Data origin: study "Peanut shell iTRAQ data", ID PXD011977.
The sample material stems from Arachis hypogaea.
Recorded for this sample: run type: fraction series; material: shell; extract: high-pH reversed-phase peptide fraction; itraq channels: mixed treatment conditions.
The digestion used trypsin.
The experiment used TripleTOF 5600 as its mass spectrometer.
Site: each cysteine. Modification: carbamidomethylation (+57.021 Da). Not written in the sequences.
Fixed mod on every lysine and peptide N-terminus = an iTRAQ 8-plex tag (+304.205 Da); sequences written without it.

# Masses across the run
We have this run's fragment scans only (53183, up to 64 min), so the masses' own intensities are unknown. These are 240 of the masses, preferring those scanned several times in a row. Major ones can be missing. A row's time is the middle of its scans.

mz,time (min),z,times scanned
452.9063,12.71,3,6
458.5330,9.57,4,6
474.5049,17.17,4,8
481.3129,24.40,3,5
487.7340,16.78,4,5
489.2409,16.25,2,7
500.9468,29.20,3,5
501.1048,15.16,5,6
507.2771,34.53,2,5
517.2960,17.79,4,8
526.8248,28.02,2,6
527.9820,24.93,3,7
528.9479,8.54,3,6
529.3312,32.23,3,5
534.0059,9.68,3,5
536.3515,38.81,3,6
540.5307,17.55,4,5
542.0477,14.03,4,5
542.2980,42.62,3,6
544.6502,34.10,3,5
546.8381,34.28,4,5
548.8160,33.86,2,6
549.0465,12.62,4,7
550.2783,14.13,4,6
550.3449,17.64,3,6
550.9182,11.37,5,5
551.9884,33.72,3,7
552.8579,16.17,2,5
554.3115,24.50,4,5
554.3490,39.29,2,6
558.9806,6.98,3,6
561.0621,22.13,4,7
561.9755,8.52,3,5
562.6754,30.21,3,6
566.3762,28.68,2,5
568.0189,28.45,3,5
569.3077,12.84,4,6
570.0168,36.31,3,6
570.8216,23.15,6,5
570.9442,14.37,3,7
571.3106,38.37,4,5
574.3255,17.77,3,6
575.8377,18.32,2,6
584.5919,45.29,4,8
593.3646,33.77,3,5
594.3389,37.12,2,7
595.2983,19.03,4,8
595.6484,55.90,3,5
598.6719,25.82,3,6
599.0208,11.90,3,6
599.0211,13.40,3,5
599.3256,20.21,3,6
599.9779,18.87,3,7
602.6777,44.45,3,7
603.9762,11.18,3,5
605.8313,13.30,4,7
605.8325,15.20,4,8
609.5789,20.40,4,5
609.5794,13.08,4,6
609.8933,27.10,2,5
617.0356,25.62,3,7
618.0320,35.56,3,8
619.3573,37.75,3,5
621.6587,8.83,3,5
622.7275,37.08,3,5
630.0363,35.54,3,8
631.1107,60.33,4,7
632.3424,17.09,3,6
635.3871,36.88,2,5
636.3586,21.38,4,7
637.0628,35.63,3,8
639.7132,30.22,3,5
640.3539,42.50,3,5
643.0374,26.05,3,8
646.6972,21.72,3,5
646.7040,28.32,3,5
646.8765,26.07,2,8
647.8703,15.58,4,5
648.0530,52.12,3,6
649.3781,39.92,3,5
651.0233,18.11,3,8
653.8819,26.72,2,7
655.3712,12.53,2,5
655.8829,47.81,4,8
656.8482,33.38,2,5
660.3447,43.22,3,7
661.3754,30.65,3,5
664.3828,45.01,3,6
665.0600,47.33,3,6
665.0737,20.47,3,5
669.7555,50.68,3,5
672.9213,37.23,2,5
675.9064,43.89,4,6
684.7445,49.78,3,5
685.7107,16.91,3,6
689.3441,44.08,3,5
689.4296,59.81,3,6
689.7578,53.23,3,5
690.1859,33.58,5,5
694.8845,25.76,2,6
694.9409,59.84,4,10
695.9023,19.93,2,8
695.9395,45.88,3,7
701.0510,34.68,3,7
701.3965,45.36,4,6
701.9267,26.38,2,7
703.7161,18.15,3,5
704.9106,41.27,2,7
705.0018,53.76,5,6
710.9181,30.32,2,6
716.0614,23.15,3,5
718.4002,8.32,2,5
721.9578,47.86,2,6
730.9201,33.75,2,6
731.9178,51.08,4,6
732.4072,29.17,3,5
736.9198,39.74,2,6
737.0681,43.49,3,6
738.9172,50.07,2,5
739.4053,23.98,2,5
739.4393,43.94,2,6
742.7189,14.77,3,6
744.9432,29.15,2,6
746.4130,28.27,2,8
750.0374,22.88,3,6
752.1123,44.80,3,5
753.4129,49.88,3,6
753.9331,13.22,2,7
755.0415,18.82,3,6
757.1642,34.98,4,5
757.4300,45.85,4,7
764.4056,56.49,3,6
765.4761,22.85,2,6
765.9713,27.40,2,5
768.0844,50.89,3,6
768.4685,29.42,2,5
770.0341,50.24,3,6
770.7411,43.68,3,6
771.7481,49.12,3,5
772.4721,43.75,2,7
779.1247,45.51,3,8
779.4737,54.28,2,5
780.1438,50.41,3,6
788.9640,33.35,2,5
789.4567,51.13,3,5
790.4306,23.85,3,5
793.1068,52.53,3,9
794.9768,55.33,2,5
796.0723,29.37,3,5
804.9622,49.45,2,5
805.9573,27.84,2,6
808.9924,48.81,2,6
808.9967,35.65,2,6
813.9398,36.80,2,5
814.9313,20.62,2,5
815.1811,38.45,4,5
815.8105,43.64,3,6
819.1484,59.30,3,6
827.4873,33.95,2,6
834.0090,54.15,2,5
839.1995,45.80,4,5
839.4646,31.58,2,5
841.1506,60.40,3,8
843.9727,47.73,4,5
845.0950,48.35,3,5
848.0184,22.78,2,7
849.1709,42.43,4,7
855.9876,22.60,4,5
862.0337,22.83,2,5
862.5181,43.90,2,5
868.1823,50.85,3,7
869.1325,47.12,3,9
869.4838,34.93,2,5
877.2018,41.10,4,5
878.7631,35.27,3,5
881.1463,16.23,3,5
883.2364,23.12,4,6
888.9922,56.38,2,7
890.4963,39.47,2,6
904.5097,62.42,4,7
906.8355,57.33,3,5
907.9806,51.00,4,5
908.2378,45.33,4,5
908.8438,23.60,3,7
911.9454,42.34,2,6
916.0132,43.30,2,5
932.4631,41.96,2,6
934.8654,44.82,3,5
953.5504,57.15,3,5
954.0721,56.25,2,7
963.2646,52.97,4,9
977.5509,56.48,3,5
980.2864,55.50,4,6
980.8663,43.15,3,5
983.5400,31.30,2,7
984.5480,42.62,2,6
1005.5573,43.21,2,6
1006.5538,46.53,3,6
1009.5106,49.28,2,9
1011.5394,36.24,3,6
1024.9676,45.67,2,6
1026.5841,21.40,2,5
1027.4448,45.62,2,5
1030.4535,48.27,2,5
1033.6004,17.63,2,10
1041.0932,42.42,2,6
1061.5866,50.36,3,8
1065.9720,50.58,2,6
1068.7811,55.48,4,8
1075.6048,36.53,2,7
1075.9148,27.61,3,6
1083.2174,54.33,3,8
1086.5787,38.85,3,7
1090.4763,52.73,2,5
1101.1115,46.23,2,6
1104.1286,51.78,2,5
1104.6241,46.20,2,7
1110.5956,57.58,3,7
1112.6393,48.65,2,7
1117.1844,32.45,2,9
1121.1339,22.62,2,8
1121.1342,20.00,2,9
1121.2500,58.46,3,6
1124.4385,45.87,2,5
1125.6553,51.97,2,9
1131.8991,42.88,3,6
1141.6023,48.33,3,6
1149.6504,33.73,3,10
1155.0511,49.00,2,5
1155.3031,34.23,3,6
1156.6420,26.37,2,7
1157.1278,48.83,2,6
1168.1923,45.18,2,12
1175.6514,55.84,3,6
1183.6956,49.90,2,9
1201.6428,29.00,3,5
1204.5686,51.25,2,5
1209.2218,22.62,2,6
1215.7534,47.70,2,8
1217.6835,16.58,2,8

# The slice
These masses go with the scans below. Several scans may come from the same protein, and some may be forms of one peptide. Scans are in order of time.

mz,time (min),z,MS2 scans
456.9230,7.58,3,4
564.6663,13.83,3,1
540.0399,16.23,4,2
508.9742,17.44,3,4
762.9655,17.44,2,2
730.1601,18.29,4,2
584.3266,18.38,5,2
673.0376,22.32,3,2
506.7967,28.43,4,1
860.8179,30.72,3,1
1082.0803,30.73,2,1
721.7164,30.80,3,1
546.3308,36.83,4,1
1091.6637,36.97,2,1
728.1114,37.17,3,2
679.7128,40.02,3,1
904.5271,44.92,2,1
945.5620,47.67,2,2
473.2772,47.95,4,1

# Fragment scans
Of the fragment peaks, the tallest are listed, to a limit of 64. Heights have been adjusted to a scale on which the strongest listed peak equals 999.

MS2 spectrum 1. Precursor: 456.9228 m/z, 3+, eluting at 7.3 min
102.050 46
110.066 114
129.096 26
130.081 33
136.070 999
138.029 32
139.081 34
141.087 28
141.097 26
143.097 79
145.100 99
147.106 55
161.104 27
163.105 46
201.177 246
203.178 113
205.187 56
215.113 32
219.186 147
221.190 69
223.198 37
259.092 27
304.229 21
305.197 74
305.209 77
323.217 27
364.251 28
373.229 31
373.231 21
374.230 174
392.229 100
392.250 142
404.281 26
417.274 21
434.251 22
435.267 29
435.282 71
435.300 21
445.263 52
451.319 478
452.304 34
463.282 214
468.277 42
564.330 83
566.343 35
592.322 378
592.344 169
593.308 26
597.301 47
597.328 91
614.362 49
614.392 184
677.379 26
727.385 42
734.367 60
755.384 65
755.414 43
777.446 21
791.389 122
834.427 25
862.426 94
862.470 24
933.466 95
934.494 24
Putative peptide: no confident match

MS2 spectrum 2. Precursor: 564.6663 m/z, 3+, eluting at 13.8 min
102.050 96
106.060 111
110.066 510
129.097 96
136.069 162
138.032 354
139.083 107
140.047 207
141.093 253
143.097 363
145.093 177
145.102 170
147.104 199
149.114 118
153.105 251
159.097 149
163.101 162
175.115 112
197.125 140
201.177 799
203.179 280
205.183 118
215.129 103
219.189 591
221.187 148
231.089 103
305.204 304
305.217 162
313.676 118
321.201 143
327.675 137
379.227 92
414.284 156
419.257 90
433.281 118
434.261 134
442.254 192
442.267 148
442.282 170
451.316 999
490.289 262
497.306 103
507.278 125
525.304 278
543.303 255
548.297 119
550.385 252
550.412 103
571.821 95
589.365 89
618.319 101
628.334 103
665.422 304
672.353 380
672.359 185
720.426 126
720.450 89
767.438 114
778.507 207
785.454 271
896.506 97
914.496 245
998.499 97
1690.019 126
Putative peptide: HTELELDVK
Est. probability: 99%
Source protein: SMC hinge domain-containing protein (Ahy_A07g031603, A0A445C4G7)
Fragment matches: b3-H2O++ (327.675) | a1 (414.284) | b1 (442.267) | y1 (451.316) | b2-H2O (525.304) | y2 (550.385) | y3 (665.422) | b3 (672.359) | b4-H2O (767.438) | y4 (778.507) | b4 (785.454) | b5 (914.496)

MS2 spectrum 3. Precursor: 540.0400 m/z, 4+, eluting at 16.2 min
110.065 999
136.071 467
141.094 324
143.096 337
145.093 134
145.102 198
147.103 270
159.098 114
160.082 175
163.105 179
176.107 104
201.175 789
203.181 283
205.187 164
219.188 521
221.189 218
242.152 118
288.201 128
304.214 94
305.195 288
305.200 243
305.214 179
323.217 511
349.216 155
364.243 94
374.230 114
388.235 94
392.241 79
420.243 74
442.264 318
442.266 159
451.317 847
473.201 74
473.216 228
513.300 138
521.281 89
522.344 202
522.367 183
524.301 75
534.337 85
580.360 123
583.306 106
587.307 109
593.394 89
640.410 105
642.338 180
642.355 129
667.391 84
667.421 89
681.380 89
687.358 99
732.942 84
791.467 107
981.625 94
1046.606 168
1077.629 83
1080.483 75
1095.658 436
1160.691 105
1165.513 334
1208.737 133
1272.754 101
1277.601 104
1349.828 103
Putative peptide: SEGHDDYGLLVSEK
Est. probability: 90%
Source protein: Calnexin homolog (Ahy_A03g012339, A0A445DT61)
Fragment matches: cleaved tag (305.214) | a1 (364.243) | b1 (392.241) | y1 (451.317) | b6++ (473.216) | b2 (521.281) | y2 (580.360) | y3 (667.391) | b8 (1165.513)

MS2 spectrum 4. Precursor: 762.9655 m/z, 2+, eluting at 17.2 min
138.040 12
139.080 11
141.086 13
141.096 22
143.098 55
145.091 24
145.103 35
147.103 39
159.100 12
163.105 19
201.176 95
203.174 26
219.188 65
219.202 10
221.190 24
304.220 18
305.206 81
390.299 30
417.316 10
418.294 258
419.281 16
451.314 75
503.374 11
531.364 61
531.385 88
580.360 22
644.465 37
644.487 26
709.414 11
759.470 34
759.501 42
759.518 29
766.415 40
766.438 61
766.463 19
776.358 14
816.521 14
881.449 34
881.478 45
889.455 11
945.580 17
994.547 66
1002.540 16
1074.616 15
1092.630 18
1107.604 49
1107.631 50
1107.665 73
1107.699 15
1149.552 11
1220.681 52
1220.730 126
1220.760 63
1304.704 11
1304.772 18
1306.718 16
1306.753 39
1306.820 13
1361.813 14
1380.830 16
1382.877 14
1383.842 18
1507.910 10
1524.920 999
Putative peptide: ILIDGEEK
Est. probability: 99%
Source protein: Calnexin homolog (Ahy_A03g012339, A0A445DT61)
Fragment matches: a1 (390.299) | b1 (418.294) | y1 (451.314) | b2 (531.385) | y2 (580.360) | b3 (644.465) | y3 (709.414) | b4 (759.501) | y4 (766.415) | b5 (816.521) | y5 (881.449) | b6 (945.580) | y6 (994.547) | b7 (1074.616) | y7 (1107.631) | p (1524.920)

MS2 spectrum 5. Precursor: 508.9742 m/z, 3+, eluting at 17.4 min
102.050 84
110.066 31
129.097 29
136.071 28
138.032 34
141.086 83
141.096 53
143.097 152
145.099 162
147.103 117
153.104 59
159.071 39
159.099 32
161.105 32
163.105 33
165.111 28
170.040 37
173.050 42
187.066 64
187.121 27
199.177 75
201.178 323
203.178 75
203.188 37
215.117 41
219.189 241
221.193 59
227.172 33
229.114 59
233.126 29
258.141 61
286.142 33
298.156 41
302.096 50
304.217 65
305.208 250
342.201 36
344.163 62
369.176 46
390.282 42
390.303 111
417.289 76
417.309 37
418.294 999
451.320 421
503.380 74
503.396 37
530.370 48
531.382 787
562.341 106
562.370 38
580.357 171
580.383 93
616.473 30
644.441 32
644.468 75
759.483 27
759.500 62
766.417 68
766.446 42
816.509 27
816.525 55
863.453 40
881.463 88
The same neutral mass as scan 4, at another charge and at about the same time. The peaks in common include scan 4's b2, b3, b4, b5, y1, y2, y4 and y5.
Putative peptide: ILIDGEEK
Est. probability: 99%
Source protein: Calnexin homolog (Ahy_A03g012339, A0A445DT61)
Fragment matches: int. IDG (286.142) | int. LID (342.201) | a1 (390.303) | b1 (418.294) | y1 (451.320) | a2 (503.380) | b2 (531.382) | y2-H2O (562.341) | y2 (580.357) | a3 (616.473) | b3 (644.468) | b4 (759.500) | y4 (766.417) | b5 (816.509) | y5-H2O (863.453) | y5 (881.463)

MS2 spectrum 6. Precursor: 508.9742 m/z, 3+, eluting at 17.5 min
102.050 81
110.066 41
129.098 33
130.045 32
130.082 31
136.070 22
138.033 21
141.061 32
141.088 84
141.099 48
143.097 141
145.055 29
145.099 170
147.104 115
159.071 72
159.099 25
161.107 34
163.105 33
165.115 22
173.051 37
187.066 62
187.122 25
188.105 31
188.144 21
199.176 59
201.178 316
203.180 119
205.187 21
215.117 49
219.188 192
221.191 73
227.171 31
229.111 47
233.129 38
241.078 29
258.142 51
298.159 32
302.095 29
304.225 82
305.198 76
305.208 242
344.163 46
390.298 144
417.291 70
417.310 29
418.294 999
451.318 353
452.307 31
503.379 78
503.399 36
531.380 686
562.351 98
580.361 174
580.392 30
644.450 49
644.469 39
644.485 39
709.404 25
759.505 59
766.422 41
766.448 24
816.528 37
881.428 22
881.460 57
The same precursor as scan 5 and at about the same time. The peaks in common include scan 5's b2, b3, b4, b5, y1, y2, y4 and y5.
Putative peptide: ILIDGEEK
Est. probability: 99%
Source protein: Calnexin homolog (Ahy_A03g012339, A0A445DT61)
Fragment matches: a1 (390.298) | b1 (418.294) | y1 (451.318) | a2 (503.379) | b2 (531.380) | y2-H2O (562.351) | y2 (580.361) | b3 (644.469) | y3 (709.404) | b4 (759.505) | y4 (766.422) | b5 (816.528) | y5 (881.460)

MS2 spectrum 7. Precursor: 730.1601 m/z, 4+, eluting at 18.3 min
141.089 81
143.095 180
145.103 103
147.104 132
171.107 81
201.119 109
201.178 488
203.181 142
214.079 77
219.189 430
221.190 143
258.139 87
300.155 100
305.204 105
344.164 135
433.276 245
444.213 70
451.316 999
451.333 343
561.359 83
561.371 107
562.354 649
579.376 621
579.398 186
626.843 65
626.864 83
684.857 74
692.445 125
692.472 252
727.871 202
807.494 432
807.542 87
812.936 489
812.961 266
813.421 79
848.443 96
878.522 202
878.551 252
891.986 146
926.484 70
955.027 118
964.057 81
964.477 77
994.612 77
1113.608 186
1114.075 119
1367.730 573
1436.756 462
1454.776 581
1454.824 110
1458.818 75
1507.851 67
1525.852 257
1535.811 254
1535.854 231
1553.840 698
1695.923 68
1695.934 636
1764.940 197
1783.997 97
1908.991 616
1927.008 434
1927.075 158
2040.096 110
Putative peptide: QKEEEDSVAASSGLADLQK
Est. probability: 99%
Source protein: Calnexin homolog (Ahy_A03g012339, A0A445DT61)
Fragment matches: int. LAD (300.155) | b1 (433.276) | y1 (451.316) | y2-H2O (561.371) | y2-NH3 (562.354) | y2 (579.376) | b5++ (626.843) | y3 (692.472) | b7++ (727.871) | y4 (807.494) | b9++ (812.936) | b10++ (848.443) | y5 (878.522) | b11++ (891.986) | b12-H2O++ (926.484) | b3 (994.612) | b6 (1367.730) | b7-H2O (1436.756) | b7 (1454.776) | b8-H2O (1535.811) | b8 (1553.840) | b10 (1695.923) | b11-H2O (1764.940) | b13-H2O (1908.991) | b13 (1927.008) | b14 (2040.096)

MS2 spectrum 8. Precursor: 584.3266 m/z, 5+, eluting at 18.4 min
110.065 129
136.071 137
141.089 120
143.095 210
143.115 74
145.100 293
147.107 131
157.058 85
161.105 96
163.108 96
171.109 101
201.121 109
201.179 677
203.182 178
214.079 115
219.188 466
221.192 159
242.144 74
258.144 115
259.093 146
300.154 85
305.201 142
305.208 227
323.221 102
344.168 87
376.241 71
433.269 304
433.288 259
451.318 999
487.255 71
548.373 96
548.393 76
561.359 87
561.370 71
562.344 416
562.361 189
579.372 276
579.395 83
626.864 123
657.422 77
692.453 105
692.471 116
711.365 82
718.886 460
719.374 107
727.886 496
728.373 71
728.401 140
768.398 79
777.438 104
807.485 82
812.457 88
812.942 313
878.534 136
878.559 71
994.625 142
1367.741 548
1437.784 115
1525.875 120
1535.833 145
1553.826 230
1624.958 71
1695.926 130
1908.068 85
Same neutral mass as scan 7, at another charge and at about the same time. Recurring here: that scan's b7++, b8, b9++, b10, y1, y2, y4 and y5.
Putative peptide: QKEEEDSVAASSGLADLQK
Est. probability: 99%
Source protein: Calnexin homolog (Ahy_A03g012339, A0A445DT61)
Fragment matches: int. SVA (258.144) | int. EE (259.093) | int. LAD (300.154) | b1 (433.269) | b2++ (433.288) | y1 (451.318) | y2-H2O (561.370) | y2-NH3 (562.344) | y2 (579.372) | b5++ (626.864) | y3 (692.453) | b7-H2O++ (718.886) | b7-NH3++ (719.374) | b7++ (727.886) | b8-H2O++ (768.398) | y4 (807.485) | b9++ (812.942) | y5 (878.534) | b3 (994.625) | b6 (1367.741) | b8-H2O (1535.833) | b8 (1553.826) | b10 (1695.926)

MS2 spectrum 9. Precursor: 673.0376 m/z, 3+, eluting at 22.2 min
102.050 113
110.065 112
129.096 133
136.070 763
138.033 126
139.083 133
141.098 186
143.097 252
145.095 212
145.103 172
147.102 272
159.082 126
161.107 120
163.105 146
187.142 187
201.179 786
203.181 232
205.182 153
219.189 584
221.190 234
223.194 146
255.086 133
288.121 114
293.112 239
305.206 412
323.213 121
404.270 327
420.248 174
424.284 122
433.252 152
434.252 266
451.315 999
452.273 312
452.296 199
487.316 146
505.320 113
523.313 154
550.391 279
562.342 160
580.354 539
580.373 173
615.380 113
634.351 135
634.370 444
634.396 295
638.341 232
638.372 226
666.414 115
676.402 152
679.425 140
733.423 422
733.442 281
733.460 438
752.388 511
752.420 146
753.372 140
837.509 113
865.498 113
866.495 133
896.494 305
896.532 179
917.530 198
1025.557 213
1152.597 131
Putative peptide: FADNLGDDATIEK
Est. probability: 99%
Source protein: PsbP C-terminal domain-containing protein (Ahy_A08g038125, A0A445BSX2)
Fragment matches: a1 (424.284) | y1 (451.315) | b1 (452.273) | b2 (523.313) | y2-H2O (562.342) | y2 (580.354) | b3 (638.341) | y3-NH3 (676.402) | b4 (752.388) | y8 (1152.597)

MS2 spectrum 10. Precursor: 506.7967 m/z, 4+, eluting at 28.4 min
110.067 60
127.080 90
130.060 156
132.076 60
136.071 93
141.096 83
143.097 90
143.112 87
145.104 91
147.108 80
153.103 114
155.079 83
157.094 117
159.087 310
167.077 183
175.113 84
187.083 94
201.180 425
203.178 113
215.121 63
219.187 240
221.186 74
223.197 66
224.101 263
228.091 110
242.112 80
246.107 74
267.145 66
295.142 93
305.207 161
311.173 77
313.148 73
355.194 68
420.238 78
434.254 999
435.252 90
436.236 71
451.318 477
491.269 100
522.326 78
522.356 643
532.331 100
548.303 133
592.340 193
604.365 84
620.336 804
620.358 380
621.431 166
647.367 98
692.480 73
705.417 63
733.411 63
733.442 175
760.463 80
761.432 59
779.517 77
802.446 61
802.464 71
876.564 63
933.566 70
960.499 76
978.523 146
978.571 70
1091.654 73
Putative peptide: EWISSALGPSAVAK
Est. probability: 99%
Source protein: Glucose-6-phosphate isomerase (Ahy_B10g105390, A0A444X813)
Fragment matches: int. GPS-H2O (224.101) | int. GPS (242.112) | int. SSA (246.107) | int. GPSA (313.148) | b1 (434.254) | y1 (451.318) | y2 (522.356) | a2 (592.340) | b2 (620.336) | y3 (621.431) | a3 (705.417) | b3 (733.411) | b4-H2O (802.446) | y7 (933.566) | b6-H2O (960.499) | b6 (978.523)

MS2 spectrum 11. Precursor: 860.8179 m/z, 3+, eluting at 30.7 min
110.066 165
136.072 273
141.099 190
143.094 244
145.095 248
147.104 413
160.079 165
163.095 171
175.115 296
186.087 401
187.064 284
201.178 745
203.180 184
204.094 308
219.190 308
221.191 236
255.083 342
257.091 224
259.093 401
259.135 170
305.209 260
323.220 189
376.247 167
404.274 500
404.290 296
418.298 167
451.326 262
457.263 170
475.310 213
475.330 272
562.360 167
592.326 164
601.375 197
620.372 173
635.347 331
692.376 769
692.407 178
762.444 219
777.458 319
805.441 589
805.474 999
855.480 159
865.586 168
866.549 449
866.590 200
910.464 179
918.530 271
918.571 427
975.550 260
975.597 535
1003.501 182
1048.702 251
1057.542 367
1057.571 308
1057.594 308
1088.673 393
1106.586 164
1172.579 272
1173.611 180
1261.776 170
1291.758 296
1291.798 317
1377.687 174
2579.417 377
Putative peptide: KEPIQGFN[+0.9840]FSTTTMLTR
Est. probability: 70%
Source protein: Glucose-6-phosphate isomerase (Ahy_B10g105390, A0A444X813), if the peptide is right
Fragment matches: b8++ (762.444) | y7-H2O (805.441) | b2 (866.549) | y8 (910.464) | y9 (1057.542) | y10 (1172.579) | b6 (1261.776)

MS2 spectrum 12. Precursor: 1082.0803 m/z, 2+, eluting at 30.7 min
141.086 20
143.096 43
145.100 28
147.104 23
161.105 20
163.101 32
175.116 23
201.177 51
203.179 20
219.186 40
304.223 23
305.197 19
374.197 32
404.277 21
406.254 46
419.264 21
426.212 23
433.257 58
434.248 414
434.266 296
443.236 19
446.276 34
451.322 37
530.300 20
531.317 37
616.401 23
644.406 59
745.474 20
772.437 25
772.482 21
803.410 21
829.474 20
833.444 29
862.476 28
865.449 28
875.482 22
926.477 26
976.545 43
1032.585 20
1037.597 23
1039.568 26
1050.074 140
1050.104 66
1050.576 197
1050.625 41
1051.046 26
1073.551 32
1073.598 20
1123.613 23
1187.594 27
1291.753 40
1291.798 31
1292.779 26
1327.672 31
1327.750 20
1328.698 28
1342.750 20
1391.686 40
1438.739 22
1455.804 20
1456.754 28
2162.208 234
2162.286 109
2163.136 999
Putative peptide: EPIQGFNFSTTTM[+15.9949]LTR
Est. probability: 90%
Source protein: Glucose-6-phosphate isomerase (Ahy_B10g105390, A0A444X813)
Fragment matches: y1 (175.116) | a1 (406.254) | b1 (434.248) | b2 (531.317) | a3 (616.401) | b3 (644.406) | b4 (772.437) | b5 (829.474) | y15-CH4SO++ (833.444) | y8-CH4SO (862.476) | y15++ (865.449) | y8 (926.477) | b6 (976.545) | p-CH4SO++ (1050.074) | p-CH4SO++ isotope (1050.576) | p-NH3++ (1073.551) | y10 (1187.594) | y12-CH4SO (1327.672) | y12 (1391.686) | p (2163.136)

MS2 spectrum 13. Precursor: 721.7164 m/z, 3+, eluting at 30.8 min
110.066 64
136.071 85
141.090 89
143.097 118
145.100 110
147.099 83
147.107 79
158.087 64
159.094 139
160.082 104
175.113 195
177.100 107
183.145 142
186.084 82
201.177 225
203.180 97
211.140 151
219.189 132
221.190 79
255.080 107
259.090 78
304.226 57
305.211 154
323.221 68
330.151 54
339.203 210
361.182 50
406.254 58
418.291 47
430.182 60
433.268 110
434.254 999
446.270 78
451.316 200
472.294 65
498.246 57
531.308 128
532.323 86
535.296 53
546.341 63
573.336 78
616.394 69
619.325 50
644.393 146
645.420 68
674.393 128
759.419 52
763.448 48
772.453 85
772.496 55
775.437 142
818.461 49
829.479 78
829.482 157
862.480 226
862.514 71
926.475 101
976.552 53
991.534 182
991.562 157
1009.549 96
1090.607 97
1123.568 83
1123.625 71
Same neutral mass as scan 12, at another charge and at about the same time. Recurring here: scan 12's b1, b2, b3, b4, b5, b6 and y8.
Putative peptide: EPIQGFNFSTTTM[+15.9949]LTR
Est. probability: 90%
Source protein: Glucose-6-phosphate isomerase (Ahy_B10g105390, A0A444X813)
Fragment matches: cleaved tag (305.211) | int. PIQ (339.203) | y6-NH3++ (361.182) | a1 (406.254) | b1 (434.254) | b2 (531.308) | y5-CH4SO (573.336) | a3 (616.394) | y5-H2O (619.325) | b3 (644.393) | b4 (772.453) | y7-CH4SO (775.437) | b5 (829.479) | y8 (926.475) | b6 (976.552)

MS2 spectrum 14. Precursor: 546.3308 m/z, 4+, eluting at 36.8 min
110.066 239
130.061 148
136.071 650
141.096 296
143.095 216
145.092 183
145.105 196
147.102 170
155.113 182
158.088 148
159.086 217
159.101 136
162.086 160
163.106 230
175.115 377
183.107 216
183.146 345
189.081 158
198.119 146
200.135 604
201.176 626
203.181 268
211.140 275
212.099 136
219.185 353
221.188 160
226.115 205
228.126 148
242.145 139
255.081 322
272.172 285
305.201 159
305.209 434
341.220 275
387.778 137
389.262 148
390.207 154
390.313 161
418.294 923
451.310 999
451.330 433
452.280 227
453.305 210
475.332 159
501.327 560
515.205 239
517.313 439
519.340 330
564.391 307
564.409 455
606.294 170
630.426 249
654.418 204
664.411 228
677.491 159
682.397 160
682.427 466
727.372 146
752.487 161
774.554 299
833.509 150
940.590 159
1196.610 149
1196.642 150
Putative peptide: ITYPQSSDVIPLLK
Est. probability: 99%
Source protein: SMC hinge domain-containing protein (Ahy_A07g031603, A0A445C4G7)
Fragment matches: y4++ (387.778) | b1 (418.294) | y1 (451.310) | b2-H2O (501.327) | b2 (519.340) | y2 (564.409) | a3 (654.418) | y3 (677.491) | b3 (682.397) | y4 (774.554) | b8 (1196.610)

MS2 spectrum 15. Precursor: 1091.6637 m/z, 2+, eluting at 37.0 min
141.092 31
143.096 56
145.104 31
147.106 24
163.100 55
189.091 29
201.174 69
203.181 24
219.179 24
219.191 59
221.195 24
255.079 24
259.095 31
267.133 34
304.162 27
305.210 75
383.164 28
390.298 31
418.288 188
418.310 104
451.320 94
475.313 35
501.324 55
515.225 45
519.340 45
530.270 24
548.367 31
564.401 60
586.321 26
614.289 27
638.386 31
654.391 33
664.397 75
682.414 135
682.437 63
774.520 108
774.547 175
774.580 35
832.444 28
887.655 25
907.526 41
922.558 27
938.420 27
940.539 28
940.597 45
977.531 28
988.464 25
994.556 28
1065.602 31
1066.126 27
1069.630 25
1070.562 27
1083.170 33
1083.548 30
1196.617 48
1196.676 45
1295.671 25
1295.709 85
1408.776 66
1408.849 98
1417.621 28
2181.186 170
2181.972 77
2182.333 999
The same neutral mass as scan 14, in a different charge state and at about the same time. Shared peaks include that scan's b2, b8, y1, y2 and y4.
Putative peptide: ITYPQSSDVIPLLK
Est. probability: 99%
Source protein: SMC hinge domain-containing protein (Ahy_A07g031603, A0A445C4G7)
Fragment matches: a1 (390.298) | y1 (451.320) | b2-H2O (501.324) | b2 (519.340) | y2 (564.401) | y9++ (638.386) | b3-H2O (664.397) | b3 (682.414) | y4 (774.547) | b5 (907.526) | b6-NH3 (977.531) | b6 (994.556) | b8 (1196.617) | b9 (1295.671) | b10 (1408.776)

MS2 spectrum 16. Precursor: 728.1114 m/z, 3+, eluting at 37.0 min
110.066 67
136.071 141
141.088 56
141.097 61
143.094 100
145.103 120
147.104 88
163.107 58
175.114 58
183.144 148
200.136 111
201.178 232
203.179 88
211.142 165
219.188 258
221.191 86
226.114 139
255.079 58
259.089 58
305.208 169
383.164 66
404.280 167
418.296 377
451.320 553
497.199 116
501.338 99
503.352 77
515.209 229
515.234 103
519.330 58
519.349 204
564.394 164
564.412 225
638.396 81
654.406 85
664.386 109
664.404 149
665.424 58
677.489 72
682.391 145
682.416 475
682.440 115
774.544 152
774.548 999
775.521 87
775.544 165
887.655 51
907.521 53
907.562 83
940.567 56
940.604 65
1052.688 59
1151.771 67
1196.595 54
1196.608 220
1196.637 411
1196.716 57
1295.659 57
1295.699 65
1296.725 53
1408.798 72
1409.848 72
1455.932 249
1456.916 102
The same neutral mass as scan 15, at another charge and at about the same time. The peaks in common include scan 15's b3, b5, b8, b9, y1, y2, y4 and y9++.
Putative peptide: ITYPQSSDVIPLLK
Est. probability: 99%
Source protein: SMC hinge domain-containing protein (Ahy_A07g031603, A0A445C4G7)
Fragment matches: b1 (418.296) | y1 (451.320) | b2-H2O (501.338) | int. PQSSD (515.209) | b2 (519.349) | y2 (564.394) | y9++ (638.396) | a3 (654.406) | b3-H2O (664.404) | y3 (677.489) | b3 (682.416) | y4 (774.544) | b5 (907.521) | b8 (1196.608) | b9 (1295.659)

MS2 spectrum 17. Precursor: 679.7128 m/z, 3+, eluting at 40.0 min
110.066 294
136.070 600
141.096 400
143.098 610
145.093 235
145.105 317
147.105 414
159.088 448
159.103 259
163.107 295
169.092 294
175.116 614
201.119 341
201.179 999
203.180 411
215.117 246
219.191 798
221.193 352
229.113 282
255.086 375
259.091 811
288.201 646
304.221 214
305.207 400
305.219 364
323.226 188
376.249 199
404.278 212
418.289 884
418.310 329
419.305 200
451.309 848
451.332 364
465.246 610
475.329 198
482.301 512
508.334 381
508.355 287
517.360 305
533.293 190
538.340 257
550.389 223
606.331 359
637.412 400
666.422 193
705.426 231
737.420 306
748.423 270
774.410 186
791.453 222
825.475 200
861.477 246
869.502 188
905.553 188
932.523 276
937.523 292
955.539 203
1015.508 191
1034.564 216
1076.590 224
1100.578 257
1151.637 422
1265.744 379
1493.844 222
Putative peptide: IVSASQAGDIQFLDIR
Est. probability: 90%
Source protein: Raptor N-terminal CASPase-like domain-containing protein (Ahy_A04g018894, A0A445DEY9)
Fragment matches: y1 (175.116) | y2 (288.201) | b1 (418.289) | b2 (517.360) | y6-NH3 (774.410) | y6 (791.453) | y9 (1076.590)

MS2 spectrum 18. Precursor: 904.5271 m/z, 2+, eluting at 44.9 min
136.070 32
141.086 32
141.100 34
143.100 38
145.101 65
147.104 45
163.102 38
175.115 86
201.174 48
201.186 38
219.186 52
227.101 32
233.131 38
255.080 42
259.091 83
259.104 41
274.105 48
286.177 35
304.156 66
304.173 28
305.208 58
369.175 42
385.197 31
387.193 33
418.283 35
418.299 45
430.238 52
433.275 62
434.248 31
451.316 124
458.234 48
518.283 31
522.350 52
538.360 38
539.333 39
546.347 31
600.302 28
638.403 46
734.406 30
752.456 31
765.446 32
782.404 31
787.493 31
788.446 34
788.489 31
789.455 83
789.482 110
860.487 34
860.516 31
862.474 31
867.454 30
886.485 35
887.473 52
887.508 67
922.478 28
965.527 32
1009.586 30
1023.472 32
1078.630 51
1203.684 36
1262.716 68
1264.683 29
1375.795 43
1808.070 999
Putative peptide: QIIQVVQYLDER
Est. probability: 90%
Source protein: SMC hinge domain-containing protein (Ahy_A07g031603, A0A445C4G7)
Fragment matches: y1 (175.115) | y2 (304.156) | b1 (433.275) | b2 (546.347) | b4 (787.493) | b4 isotope (788.489) | y7 (922.478)

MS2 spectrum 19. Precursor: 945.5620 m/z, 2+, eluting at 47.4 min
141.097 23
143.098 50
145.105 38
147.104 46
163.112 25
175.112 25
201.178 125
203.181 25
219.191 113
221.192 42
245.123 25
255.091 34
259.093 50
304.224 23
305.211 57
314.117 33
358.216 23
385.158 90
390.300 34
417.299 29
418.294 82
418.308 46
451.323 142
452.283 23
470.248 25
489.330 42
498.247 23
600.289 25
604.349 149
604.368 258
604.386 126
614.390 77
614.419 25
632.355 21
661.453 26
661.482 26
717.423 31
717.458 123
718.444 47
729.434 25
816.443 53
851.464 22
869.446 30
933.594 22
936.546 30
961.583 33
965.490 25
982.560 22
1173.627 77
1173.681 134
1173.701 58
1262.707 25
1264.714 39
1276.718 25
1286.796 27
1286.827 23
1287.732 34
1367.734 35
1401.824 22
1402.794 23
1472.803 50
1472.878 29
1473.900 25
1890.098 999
Putative peptide: IADIPFLSDYK
Est. probability: 99%
Source protein: Calnexin homolog (Ahy_A03g012339, A0A445DT61)
Fragment matches: int. IPF (358.216) | a1 (390.300) | b1 (418.294) | y1 (451.323) | b2 (489.330) | b3 (604.368) | y2 (614.390) | b4 (717.458) | y4 (816.443) | p-H2O++ (936.546) | b6 (961.583) | y7 (1173.627) | b9 (1276.718) | y10 (1472.803) | p (1890.098)

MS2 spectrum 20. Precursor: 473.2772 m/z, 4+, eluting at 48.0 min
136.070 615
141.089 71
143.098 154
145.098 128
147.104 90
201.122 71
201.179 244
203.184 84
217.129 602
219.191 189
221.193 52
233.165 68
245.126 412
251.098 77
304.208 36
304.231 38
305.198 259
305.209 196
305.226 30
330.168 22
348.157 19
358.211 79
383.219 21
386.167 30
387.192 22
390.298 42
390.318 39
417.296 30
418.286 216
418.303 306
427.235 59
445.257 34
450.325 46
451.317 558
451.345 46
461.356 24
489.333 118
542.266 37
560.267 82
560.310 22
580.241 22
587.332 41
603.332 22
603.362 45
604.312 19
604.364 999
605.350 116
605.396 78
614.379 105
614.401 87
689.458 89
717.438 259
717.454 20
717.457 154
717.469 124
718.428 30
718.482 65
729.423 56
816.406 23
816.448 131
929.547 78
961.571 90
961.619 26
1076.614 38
Same neutral mass as scan 19, in a different charge state. Recurring here: scan 19's b1, b2, b3, b6, y1, y2 and y4.
Putative peptide: IADIPFLSDYK
Est. probability: 99%
Source protein: Calnexin homolog (Ahy_A03g012339, A0A445DT61)
Fragment matches: int. IPF (358.211) | a1 (390.298) | b1 (418.303) | y1 (451.317) | b2 (489.333) | y7++ (587.332) | b3 (604.364) | y2 (614.379) | a4 (689.458) | b4 (717.438) | y3 (729.423) | y4 (816.448) | y5 (929.547) | b6 (961.571) | y6 (1076.614)

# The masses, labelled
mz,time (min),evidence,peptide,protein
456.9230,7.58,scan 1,no label,-
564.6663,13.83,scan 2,HTELELDVK,SMC hinge domain-containing protein (A0A445C4G7)
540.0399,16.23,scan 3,SEGHDDYGLLVSEK,Calnexin homolog (A0A445DT61)
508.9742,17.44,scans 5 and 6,ILIDGEEK,Calnexin homolog (A0A445DT61)
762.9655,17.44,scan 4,ILIDGEEK,Calnexin homolog (A0A445DT61)
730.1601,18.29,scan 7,QKEEEDSVAASSGLADLQK,Calnexin homolog (A0A445DT61)
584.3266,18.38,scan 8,QKEEEDSVAASSGLADLQK,Calnexin homolog (A0A445DT61)
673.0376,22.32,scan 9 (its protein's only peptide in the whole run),FADNLGDDATIEK,PsbP C-terminal domain-containing protein (A0A445BSX2) (rests on one peptide)
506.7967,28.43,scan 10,EWISSALGPSAVAK,Glucose-6-phosphate isomerase (A0A444X813)
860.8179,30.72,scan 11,KEPIQGFN[+0.9840]FSTTTMLTR (uncertain),"Glucose-6-phosphate isomerase (A0A444X813), if the peptide is right"
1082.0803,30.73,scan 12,EPIQGFNFSTTTM[+15.9949]LTR,Glucose-6-phosphate isomerase (A0A444X813)
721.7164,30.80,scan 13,EPIQGFNFSTTTM[+15.9949]LTR,Glucose-6-phosphate isomerase (A0A444X813)
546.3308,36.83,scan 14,ITYPQSSDVIPLLK,SMC hinge domain-containing protein (A0A445C4G7)
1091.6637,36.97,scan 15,ITYPQSSDVIPLLK,SMC hinge domain-containing protein (A0A445C4G7)
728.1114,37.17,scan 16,ITYPQSSDVIPLLK,SMC hinge domain-containing protein (A0A445C4G7)
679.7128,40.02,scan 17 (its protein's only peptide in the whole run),IVSASQAGDIQFLDIR,Raptor N-terminal CASPase-like domain-containing protein (A0A445DEY9) (rests on one peptide)
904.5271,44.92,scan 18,QIIQVVQYLDER,SMC hinge domain-containing protein (A0A445C4G7)
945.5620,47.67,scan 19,IADIPFLSDYK,Calnexin homolog (A0A445DT61)
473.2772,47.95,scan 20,IADIPFLSDYK,Calnexin homolog (A0A445DT61)

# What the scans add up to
- Scans 2, 14, 15, 16 and 18: 3 peptides of SMC hinge domain-containing protein (Ahy_A07g031603, A0A445C4G7). These scans cover residues 180-191, 294-302 and 573-586 of its 2179 residues.
- Scans 3, 4, 5, 6, 7, 8, 19 and 20: 4 peptides of Calnexin homolog (Ahy_A03g012339, A0A445DT61). These scans cover residues 66-79, 201-208, 418-436 and 445-455 of its 542 residues.
- Scans 10, 12 and 13: 2 peptides of Glucose-6-phosphate isomerase (Ahy_B10g105390, A0A444X813). These scans cover residues 229-242 and 534-549 of its 568 residues. Scan 11 may belong here too.